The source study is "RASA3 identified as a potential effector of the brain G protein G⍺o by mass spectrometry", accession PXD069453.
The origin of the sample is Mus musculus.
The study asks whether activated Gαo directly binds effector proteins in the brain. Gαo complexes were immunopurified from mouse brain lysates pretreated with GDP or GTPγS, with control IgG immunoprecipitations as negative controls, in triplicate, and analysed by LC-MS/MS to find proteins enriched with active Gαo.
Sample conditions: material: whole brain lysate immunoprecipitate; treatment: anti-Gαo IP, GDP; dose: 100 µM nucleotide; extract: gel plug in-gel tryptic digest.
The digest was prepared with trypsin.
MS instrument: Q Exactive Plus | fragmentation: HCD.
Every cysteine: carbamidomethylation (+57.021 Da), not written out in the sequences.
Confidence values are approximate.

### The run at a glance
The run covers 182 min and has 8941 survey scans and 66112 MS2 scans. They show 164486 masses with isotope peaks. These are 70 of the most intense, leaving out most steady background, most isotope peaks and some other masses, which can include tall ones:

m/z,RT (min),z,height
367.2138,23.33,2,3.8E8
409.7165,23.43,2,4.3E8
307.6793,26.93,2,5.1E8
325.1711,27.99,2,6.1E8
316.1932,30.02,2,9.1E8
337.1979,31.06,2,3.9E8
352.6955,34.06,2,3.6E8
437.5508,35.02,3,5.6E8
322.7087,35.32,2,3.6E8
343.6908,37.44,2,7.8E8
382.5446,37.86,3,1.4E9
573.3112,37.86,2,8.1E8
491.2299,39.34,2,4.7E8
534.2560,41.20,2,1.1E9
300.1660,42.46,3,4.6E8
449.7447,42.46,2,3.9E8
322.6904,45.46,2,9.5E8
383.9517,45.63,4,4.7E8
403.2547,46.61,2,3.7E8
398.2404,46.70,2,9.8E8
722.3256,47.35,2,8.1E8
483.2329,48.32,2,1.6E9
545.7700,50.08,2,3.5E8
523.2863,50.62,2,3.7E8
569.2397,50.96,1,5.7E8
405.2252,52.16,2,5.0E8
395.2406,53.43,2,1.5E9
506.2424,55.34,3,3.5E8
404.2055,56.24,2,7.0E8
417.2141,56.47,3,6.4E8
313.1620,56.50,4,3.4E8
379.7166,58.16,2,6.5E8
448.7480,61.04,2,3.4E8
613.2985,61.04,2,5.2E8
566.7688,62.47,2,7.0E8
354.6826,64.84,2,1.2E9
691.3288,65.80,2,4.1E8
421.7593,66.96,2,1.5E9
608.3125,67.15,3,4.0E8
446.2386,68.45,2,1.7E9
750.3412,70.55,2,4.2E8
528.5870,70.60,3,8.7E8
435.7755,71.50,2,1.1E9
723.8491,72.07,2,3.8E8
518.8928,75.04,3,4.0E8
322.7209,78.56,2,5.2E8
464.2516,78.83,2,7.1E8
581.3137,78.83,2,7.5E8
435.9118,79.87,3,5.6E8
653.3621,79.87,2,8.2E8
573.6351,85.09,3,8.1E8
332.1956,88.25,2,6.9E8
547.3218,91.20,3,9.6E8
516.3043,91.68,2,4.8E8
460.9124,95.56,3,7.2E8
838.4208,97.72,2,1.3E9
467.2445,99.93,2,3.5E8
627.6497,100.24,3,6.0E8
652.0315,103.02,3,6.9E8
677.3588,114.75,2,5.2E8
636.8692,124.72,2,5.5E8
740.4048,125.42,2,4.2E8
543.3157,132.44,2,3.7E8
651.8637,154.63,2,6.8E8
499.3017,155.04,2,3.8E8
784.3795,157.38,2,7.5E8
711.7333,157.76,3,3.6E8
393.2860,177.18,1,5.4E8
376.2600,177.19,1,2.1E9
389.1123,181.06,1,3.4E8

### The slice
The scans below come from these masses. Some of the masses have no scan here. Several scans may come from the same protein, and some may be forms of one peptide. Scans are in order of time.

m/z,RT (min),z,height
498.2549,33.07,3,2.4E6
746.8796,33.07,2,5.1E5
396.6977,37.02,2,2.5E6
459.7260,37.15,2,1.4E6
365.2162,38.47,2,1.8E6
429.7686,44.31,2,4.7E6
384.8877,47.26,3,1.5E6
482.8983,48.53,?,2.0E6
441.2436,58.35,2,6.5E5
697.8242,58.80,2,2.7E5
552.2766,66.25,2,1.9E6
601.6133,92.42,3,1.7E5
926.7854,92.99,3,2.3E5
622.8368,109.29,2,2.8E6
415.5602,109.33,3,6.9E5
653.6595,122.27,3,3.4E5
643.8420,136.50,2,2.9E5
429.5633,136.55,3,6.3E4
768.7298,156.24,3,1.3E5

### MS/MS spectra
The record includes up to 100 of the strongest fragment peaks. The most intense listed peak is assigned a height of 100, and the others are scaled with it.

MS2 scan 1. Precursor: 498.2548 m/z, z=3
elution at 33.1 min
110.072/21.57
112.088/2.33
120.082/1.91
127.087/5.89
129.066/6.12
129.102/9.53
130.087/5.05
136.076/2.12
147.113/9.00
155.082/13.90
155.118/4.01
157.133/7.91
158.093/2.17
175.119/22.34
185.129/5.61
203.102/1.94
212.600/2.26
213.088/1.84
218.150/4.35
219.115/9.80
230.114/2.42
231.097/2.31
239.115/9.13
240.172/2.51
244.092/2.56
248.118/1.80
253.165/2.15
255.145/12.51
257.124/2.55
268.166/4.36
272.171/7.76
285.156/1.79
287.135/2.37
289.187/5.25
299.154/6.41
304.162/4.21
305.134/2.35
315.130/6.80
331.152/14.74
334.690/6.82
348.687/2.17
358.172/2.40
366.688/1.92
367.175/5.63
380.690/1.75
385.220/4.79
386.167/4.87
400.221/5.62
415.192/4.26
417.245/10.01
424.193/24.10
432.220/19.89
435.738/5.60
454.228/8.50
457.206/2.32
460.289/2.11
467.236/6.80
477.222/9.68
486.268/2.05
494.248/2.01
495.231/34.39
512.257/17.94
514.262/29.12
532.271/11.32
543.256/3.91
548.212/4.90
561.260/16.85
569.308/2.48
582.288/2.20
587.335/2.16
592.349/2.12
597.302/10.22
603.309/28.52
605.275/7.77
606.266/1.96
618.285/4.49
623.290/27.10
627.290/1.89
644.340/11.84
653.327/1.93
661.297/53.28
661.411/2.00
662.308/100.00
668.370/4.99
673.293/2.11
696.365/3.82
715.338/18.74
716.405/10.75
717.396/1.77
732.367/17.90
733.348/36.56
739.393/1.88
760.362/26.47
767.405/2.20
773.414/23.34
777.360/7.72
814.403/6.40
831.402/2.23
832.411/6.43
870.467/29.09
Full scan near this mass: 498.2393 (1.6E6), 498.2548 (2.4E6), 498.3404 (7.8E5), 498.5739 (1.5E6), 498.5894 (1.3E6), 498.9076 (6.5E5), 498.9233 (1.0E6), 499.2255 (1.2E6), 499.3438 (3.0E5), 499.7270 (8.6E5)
Annotation:
147.113  y1
218.150  y2
289.187  y3
417.245  y4
532.271  y5
603.309  y6
773.414  y8
870.467  y9
435.738  y9++
239.115  b2
367.175  b3
424.193  b4
212.600  b4++
495.231  b5
248.118  b5++
623.290  b6
777.360  b8
129.102  y1-H2O
130.087  y1-NH3
400.221  y4-NH3
514.262  y5-H2O
477.222  b5-H2O
605.275  b6-H2O
606.266  b6-NH3
467.236  a5
257.124  int. QGA
268.166  int. PGL
287.135  int. TQG
315.130  int. ADQ
358.172  int. TQGA
386.167  int. ADQA
454.228  int. PGLAD
582.288  int. PGLADQ
110.072  imm H
Candidates, best first:
#1 HTQGAQPGLADQAAK (near certain)

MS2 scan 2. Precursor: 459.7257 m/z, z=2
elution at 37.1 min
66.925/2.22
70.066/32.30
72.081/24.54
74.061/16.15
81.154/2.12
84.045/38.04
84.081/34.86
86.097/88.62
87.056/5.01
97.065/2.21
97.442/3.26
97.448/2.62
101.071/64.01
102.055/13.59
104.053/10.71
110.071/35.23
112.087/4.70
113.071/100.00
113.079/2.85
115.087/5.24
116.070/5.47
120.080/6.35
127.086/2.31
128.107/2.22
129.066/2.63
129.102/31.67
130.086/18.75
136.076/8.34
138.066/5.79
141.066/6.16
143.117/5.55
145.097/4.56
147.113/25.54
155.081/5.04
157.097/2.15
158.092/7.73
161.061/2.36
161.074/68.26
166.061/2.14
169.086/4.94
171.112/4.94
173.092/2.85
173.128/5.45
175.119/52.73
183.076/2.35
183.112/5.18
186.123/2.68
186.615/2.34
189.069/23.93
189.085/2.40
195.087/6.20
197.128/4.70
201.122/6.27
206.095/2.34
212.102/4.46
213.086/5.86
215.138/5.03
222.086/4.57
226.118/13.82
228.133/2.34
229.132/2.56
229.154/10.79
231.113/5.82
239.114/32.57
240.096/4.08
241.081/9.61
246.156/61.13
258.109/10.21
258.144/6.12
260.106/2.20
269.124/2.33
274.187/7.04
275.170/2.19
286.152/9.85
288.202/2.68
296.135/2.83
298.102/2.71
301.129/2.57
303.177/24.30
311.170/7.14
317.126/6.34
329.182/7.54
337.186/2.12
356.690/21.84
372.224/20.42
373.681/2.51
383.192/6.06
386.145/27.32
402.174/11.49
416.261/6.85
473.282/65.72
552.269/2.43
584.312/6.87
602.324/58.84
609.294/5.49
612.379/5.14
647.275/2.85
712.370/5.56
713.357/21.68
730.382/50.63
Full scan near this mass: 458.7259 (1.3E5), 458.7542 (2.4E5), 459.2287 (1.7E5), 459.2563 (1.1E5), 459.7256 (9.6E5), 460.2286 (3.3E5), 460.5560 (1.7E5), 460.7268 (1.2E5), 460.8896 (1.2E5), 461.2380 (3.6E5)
Annotation:
175.119  y1
303.177  y2
416.261  y3
473.282  y4
602.324  y5
730.382  y6
189.069  b2
317.126  b3
158.092  y1-NH3
286.152  y2-NH3
584.312  y5-H2O
712.370  y6-H2O
713.357  y6-NH3
356.690  y6-H2O++
161.074  a2
84.045  imm E-H2O
86.097  imm L/I
101.071  imm Q
102.055  imm E
104.053  imm M
112.087  imm R-NH3
Candidates, best first:
#1 GMQEGLQR (near certain)

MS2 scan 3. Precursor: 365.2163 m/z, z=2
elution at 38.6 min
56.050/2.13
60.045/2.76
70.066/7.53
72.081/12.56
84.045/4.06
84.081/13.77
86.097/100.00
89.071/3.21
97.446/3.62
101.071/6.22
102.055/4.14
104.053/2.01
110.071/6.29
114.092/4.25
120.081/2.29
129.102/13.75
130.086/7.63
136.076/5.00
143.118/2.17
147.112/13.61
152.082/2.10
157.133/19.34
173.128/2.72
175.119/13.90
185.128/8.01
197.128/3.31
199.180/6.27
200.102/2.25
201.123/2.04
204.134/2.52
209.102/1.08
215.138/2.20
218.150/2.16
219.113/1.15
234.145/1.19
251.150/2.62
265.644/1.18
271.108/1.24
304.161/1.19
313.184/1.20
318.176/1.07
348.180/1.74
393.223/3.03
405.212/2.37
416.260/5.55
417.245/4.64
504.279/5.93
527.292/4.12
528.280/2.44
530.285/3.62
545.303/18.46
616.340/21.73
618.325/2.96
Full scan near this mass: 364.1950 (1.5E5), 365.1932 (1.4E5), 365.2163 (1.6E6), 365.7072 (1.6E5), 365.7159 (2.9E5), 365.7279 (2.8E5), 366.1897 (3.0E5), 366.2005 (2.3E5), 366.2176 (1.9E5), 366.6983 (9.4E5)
Annotation:
147.112  y1
218.150  y2
417.245  y4
545.303  y5
616.340  y6
185.128  b2
313.184  b3
129.102  y1-H2O
130.086  y1-NH3
201.123  y2-NH3
528.280  y5-NH3
157.133  a2
200.102  int. AQ
84.045  imm Q-NH3
84.081  imm K-NH3
86.097  imm L/I
101.071  imm Q
Candidates, best first:
#1 IAQQAAK (toss-up)
#2 LAQQAAK (toss-up)
The I/L forms fit the peaks equally well.

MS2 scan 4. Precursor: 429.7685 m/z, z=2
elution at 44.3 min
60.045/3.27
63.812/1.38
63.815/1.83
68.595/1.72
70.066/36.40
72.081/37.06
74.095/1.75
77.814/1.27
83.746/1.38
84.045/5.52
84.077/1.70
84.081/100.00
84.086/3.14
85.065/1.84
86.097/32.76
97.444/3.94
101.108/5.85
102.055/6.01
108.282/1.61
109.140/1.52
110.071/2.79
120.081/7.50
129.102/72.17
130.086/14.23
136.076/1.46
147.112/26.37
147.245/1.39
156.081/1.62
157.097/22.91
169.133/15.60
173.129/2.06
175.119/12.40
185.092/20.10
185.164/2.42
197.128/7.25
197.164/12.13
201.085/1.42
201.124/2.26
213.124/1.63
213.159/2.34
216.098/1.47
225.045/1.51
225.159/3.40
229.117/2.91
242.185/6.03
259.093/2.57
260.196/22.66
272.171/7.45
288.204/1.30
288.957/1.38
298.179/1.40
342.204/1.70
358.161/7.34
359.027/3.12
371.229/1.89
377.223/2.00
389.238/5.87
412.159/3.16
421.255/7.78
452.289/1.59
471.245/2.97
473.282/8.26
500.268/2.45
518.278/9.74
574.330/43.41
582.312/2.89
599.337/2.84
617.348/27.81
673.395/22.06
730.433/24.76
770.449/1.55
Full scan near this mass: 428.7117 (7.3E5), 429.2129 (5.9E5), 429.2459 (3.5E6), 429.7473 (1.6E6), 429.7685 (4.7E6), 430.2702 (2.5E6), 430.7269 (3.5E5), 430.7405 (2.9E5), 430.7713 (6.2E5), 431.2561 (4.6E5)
Annotation:
147.112  y1
260.196  y2
389.238  y3
518.278  y4
617.348  y5
730.433  y6
242.185  b2
599.337  b5
129.102  y1-H2O
130.086  y1-NH3
371.229  y3-H2O
500.268  y4-H2O
225.159  b2-NH3
452.289  b4-H2O
582.312  b5-NH3
101.108  a1
421.255  precursor-NH3++
358.161  int. VEE
471.245  int. IVEE
72.081  imm V
84.045  imm E-H2O
84.081  imm K-NH3
86.097  imm L/I
102.055  imm E
Candidates, best first:
#1 KIVEELK (near certain)

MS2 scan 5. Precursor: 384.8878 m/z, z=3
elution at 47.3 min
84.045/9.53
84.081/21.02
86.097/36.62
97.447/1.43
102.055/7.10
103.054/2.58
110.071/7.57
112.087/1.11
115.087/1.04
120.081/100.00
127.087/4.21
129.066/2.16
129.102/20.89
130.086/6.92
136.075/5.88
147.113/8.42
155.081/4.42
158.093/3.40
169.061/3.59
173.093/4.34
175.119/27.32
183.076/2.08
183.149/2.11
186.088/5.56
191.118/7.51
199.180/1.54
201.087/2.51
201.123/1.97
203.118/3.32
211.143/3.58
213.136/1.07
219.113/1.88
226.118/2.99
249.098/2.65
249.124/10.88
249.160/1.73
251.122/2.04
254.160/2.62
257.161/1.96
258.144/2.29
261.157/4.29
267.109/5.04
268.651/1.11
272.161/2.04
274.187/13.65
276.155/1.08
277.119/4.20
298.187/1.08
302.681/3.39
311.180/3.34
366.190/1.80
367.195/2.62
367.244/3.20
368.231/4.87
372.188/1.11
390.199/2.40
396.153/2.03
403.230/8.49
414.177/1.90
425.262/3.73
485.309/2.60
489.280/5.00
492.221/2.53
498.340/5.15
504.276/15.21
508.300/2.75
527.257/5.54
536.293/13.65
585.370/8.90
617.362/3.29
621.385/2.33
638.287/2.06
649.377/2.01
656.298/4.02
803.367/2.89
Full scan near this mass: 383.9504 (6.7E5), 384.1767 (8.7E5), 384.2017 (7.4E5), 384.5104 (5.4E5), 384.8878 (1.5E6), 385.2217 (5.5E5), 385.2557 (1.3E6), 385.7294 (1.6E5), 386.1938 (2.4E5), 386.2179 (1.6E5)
Annotation:
175.119  y1
274.187  y2
403.230  y3
504.276  y4
617.362  y5
155.081  b2
311.180  b3
536.293  b5
268.651  b5++
649.377  b6
158.093  y1-NH3
257.161  y2-NH3
127.087  a2
508.300  a5
621.385  a6
84.045  imm E-H2O
86.097  imm L/I
102.055  imm E
112.087  imm R-NH3
Candidates, best first:
#1 GPRPQLTEVR (near certain)
Likely co-fragmented peptide: FEAFEHENK (3+, m/z 384.18): y1 147.113, y2 261.157, b2 277.119, y3 390.199, y4 527.257, y5 656.298, y6 803.367

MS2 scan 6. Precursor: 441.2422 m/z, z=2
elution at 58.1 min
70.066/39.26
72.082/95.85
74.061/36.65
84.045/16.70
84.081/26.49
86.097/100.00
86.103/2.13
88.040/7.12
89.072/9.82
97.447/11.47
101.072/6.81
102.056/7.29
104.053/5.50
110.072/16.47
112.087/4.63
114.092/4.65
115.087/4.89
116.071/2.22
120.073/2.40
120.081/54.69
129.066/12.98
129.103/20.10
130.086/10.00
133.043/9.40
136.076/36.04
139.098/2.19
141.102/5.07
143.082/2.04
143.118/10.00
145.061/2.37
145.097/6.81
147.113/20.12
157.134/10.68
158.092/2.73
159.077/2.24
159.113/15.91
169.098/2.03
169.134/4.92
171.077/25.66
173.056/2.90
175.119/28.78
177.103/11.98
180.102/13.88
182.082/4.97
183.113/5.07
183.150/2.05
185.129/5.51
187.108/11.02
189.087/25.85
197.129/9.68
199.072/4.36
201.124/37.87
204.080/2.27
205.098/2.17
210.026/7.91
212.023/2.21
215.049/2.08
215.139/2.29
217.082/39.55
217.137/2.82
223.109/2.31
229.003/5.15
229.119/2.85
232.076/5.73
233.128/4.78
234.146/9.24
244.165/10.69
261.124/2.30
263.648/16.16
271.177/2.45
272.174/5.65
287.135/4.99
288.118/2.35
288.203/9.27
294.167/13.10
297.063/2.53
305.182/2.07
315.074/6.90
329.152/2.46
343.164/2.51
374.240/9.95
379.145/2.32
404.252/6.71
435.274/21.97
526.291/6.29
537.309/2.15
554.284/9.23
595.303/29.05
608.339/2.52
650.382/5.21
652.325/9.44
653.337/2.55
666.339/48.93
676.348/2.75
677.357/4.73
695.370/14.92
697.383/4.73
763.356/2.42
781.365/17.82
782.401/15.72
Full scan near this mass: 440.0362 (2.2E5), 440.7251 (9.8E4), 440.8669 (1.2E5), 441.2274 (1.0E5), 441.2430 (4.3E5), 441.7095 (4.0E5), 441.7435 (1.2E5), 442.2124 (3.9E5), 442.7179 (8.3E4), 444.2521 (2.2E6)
Annotation:
147.113  y1
234.146  y2
404.252  y4
608.339  y6
695.370  y7
782.401  y8
187.108  b2
129.103  y1-H2O
130.086  y1-NH3
677.357  y7-H2O
169.098  b2-H2O
159.113  a2
72.082  imm V
84.081  imm K-NH3
86.097  imm L/I
120.081  imm F
Candidates, best first:
#1 VSSGFGLSK (near certain)
Likely co-fragmented peptide: TDACFIR (2+, m/z 441.71): y1 175.119, b2 217.082, b3 288.118, y2 288.203, y3 435.274, y4 595.303, y5 666.339, y6 781.365

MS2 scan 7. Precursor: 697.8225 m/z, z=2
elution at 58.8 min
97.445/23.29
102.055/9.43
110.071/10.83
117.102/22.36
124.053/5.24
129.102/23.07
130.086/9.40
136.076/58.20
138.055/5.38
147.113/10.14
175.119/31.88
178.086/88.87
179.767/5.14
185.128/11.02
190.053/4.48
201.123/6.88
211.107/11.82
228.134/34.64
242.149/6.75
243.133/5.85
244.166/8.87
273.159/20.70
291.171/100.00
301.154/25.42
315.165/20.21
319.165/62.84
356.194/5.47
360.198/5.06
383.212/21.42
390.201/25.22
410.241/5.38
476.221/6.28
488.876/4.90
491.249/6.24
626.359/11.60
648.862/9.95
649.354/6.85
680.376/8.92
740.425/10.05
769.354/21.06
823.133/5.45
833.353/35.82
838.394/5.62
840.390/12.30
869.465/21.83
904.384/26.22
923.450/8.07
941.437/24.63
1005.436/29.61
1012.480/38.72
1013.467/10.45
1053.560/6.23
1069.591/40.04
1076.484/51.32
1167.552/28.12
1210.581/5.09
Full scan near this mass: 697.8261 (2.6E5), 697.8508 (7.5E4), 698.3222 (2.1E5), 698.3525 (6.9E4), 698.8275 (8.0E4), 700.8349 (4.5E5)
Annotation: no ion series assigned
Candidates, best first: no confident match

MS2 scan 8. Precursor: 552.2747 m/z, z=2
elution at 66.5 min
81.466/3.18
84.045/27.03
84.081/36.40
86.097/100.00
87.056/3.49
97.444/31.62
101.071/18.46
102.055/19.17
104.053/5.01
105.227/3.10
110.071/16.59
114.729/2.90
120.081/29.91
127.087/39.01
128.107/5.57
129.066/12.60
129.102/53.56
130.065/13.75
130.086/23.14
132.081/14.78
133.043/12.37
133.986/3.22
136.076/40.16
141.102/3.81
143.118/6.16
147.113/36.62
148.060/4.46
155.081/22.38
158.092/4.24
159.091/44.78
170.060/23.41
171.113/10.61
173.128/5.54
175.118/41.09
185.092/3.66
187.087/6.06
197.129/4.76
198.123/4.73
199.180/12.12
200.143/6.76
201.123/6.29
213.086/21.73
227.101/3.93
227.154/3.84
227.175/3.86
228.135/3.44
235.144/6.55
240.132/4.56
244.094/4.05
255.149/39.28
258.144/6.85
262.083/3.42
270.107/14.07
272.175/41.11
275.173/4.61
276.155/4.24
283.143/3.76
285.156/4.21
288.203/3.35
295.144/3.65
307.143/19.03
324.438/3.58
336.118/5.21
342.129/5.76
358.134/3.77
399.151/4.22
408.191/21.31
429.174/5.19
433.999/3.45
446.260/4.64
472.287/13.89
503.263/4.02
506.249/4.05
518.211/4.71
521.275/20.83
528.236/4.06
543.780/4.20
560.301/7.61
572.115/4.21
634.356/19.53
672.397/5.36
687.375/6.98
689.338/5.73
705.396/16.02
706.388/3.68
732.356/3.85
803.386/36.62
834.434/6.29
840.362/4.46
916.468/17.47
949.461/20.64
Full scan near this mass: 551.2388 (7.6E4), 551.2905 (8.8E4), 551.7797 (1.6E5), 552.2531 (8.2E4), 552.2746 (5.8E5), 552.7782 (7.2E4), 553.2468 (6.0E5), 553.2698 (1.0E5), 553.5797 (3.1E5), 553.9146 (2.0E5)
Annotation:
147.113  y1
307.143  y2
408.191  y3
521.275  y4
634.356  y5
705.396  y6
834.434  y7
949.461  y8
155.081  b2
270.107  b3
399.151  b4
129.102  y1-H2O
130.086  y1-NH3
503.263  y4-H2O
687.375  y6-H2O
127.087  a2
342.129  int. PDE
84.045  imm E-H2O
84.081  imm K-NH3
86.097  imm L/I
102.055  imm E
133.043  imm C(cam)
Candidates, best first:
#1 GPDEALLTCK (near certain)

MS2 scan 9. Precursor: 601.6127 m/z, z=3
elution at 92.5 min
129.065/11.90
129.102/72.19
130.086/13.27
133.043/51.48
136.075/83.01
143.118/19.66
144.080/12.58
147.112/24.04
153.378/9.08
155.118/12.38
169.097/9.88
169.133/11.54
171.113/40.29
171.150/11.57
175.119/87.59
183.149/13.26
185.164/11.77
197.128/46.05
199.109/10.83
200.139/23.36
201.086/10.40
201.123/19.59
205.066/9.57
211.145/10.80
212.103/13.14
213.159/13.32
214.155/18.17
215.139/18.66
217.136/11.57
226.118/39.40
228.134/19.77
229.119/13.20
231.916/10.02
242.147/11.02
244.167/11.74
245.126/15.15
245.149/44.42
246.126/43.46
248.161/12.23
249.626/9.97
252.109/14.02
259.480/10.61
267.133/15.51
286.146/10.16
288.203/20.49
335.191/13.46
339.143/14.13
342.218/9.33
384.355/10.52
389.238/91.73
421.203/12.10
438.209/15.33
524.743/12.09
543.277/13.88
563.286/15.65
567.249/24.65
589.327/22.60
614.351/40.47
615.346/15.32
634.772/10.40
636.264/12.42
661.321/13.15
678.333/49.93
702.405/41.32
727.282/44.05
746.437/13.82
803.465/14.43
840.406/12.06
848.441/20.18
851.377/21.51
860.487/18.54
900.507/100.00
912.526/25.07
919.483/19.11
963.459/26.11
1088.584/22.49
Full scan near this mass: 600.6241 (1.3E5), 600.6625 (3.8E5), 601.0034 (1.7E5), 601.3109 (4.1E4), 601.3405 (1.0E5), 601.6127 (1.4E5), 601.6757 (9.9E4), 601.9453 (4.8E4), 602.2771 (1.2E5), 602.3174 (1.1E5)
Annotation:
147.112  y1
248.161  y2
335.191  y3
678.333  y6
848.441  y8
963.459  y9
252.109  b2
339.143  b3
438.209  b4
567.249  b5
727.282  b6
129.102  y1-H2O
130.086  y1-NH3
133.043  imm C(cam)
Candidates, best first:
#1 HNSVECLDGLDDISTK (near certain)

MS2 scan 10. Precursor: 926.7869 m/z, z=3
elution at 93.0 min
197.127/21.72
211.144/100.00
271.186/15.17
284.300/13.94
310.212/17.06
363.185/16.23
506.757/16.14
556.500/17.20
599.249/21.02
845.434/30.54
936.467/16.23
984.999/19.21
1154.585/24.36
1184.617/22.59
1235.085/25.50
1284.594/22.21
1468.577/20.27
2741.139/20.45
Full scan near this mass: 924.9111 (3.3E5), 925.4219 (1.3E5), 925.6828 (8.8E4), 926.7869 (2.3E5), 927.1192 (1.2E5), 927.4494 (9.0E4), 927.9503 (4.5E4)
Annotation:
599.249  y4
1284.594  y10
211.144  b2
310.212  b3
Candidates, best first:
#1 LPVSSSTSNLHVDREQDVITCYEK picked at isotope +1 (toss-up)

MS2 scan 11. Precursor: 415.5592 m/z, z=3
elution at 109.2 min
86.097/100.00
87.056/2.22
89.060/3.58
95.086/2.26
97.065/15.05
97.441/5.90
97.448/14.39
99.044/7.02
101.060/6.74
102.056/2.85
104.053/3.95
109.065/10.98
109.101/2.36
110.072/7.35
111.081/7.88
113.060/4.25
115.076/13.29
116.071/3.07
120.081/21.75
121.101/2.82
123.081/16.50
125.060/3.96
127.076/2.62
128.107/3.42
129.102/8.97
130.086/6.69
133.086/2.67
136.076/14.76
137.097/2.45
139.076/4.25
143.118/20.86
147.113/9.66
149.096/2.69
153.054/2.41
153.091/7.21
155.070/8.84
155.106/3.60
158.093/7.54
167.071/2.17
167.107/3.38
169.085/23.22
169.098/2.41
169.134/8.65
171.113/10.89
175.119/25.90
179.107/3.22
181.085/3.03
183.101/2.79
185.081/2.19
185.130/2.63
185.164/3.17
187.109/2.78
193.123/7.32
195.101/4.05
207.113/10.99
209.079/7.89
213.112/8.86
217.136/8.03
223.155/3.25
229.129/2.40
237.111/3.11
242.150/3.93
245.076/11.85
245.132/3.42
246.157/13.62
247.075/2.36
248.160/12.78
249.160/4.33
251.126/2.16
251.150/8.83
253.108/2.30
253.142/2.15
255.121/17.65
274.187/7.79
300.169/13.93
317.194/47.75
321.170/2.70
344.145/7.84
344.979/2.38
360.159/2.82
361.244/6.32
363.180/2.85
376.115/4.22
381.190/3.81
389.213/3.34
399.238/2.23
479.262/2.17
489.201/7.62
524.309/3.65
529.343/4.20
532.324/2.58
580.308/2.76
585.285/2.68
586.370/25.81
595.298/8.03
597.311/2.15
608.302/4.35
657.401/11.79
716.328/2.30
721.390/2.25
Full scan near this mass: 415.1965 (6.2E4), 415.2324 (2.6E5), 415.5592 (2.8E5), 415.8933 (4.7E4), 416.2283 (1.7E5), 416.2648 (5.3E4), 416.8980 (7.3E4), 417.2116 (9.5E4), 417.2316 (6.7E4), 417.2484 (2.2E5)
Annotation:
175.119  y1
246.157  y2
317.194  y3
529.343  y5
586.370  y6
657.401  y7
245.132  b2
360.159  b3
489.201  b4
716.328  b7
158.093  y1-NH3
229.129  y2-NH3
300.169  y3-NH3
399.238  y4-NH3
217.136  a2
242.150  int. AGI
344.145  int. DEV
376.115  int. MDE
86.097  imm L/I
102.056  imm E
104.053  imm M
Candidates, best first:
#1 LMDEVAGIVAAR (near certain)

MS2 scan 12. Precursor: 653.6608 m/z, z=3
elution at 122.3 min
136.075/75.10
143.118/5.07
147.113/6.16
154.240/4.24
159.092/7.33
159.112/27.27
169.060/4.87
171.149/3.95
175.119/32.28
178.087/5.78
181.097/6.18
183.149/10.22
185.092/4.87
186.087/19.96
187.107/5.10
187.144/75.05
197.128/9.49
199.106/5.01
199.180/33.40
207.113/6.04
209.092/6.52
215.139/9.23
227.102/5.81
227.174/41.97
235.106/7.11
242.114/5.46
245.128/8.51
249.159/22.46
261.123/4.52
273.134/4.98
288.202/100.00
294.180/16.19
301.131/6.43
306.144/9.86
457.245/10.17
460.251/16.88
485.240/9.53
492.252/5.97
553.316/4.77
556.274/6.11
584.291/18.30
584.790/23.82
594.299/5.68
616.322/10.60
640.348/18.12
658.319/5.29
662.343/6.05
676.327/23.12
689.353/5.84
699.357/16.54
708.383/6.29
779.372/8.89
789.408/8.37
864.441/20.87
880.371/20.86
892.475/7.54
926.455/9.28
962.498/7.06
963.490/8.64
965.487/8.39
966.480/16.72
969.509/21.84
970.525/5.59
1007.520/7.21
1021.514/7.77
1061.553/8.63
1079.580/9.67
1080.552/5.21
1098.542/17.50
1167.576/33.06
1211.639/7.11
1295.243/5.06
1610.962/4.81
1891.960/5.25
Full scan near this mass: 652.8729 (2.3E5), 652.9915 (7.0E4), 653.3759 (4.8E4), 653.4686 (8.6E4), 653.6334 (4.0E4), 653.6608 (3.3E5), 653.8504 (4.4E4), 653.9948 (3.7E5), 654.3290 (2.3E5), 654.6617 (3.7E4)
Annotation:
175.119  y1
288.202  y2
460.251  y4
676.327  y6
789.408  y7
1167.576  y11
584.291  y11++
227.102  b2
658.319  y6-H2O
209.092  b2-H2O
485.240  b4-H2O
556.274  b5-H2O
199.106  a2
242.114  int. PGS
306.144  int. YAA
492.252  int. PGSHL
136.075  imm Y
584.790  y11++ isotope
Candidates, best first:
#1 EPLYAAFPGSHLTN[+0.9840]GDLR (very likely)

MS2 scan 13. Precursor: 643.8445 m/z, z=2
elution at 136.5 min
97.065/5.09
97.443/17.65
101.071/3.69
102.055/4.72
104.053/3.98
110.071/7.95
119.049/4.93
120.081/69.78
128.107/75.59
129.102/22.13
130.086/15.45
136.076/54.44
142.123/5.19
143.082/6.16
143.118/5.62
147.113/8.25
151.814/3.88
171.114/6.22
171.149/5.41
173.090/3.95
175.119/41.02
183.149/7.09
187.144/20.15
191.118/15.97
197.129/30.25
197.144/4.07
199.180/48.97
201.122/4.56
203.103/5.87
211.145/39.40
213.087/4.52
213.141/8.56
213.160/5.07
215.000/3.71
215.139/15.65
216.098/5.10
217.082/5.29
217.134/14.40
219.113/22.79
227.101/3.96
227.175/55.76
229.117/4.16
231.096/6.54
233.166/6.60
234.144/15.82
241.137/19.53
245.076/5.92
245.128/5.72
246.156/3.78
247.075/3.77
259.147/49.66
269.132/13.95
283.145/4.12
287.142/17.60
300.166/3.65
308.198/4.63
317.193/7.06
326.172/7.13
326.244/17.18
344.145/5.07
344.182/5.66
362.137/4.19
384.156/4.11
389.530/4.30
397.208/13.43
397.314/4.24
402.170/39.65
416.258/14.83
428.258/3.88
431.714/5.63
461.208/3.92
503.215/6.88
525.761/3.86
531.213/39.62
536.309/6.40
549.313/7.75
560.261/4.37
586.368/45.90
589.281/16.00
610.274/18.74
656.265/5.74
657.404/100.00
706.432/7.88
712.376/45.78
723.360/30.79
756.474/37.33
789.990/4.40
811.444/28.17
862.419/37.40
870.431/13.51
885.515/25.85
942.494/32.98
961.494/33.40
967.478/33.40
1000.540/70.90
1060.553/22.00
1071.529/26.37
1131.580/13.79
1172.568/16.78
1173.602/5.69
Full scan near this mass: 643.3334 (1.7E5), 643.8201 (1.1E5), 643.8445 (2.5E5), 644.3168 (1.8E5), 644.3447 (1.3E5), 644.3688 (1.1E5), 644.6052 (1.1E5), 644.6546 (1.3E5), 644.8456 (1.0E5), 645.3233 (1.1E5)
Compared with scan 11, the neutral mass is about 42.02 Da heavier. The peaks in common include scan 11's y1, y2, y3, y6 and y7. Moved by the same mass: that scan's b2 to 287.142, b3 to 402.170, b4 to 531.213.
Annotation:
175.119  y1
246.156  y2
317.193  y3
416.258  y4
586.368  y6
657.404  y7
756.474  y8
885.515  y9
1000.540  y10
1131.580  y11
287.142  b2
402.170  b3
531.213  b4
300.166  y3-NH3
269.132  b2-H2O
384.156  b3-H2O
128.107  a1
259.147  a2
503.215  a4
344.145  int. DEV
102.055  imm E
104.053  imm M
Candidates, best first:
#1 [+42.0106]-LMDEVAGIVAAR (very likely)

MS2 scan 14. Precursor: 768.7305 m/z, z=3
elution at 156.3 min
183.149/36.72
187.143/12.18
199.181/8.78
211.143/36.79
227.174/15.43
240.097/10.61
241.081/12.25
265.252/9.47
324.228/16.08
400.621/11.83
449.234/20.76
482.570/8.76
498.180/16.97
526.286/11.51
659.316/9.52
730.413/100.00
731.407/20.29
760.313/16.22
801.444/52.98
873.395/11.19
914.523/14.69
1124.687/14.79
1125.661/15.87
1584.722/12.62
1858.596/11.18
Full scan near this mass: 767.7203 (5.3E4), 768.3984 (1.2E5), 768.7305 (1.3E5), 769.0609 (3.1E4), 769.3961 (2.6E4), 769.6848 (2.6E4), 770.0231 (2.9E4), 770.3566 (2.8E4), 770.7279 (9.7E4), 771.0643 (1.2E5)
Annotation:
449.234  y4
730.413  y7
801.444  y8
914.523  y9
1124.687  y11
760.313  b6
873.395  b7
240.097  b2-H2O
241.081  b2-NH3
498.180  b4-H2O
183.149  int. PL-CO
199.181  int. LL-CO
211.143  int. PL
227.174  int. LL
324.228  int. PLI
Candidates, best first:
#1 EQEEMLLMSSPLIAPAITNSK picked at isotope +2 (very likely)

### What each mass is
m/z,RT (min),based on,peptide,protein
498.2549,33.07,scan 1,HTQGAQPGLADQAAK,Srcin1
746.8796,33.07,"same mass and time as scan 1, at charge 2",HTQGAQPGLADQAAK,Srcin1
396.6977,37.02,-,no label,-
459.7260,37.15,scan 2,GMQEGLQR,Ttc7b
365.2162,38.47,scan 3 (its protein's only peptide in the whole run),IAQQAAK (I or L uncertain),Mrpl9 (or a close relative) (rests on one peptide)
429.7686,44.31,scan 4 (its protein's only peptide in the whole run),KIVEELK,Amine oxidase (Q5SPH3) (rests on one peptide)
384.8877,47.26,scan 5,GPRPQLTEVR,Ttc7b
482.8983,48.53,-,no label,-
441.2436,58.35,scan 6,VSSGFGLSK,Wdfy3
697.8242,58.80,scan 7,no label,-
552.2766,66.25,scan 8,GPDEALLTCK,Ttc7b
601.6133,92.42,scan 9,HNSVECLDGLDDISTK,Kcnj3
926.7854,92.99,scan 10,LPVSSSTSNLHVDREQDVITCYEK picked at isotope +1 (uncertain),"Ttc7b, if the peptide is right"
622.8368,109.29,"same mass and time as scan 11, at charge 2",LMDEVAGIVAAR,Acot7
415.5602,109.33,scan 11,LMDEVAGIVAAR,Acot7
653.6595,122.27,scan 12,EPLYAAFPGSHLTN[+0.9840]GDLR,Srcin1
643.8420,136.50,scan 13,[+42.0106]-LMDEVAGIVAAR,Acot7
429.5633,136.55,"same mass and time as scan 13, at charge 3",[+42.0106]-LMDEVAGIVAAR,Acot7
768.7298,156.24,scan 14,EQEEMLLMSSPLIAPAITNSK picked at isotope +2,Kcnj3

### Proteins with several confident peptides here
- Scans 1 and 12: 2 peptides of SRC kinase signaling inhibitor 1 (Srcin1, Q9QWI6). These scans cover residues 189-203 and 329-346 of its 1250 residues.
- Scans 2, 5 and 8: 3 peptides of Tetratricopeptide repeat protein 7B (Ttc7b, E9Q6P5). These scans cover residues 70-79, 491-498 and 598-607 of its 843 residues. Scan 10 may belong here too.
- Scans 9 and 14: 2 peptides of G protein-activated inward rectifier potassium channel 1 (Kcnj3, P63250). These scans cover residues 360-380 and 383-398 of its 501 residues.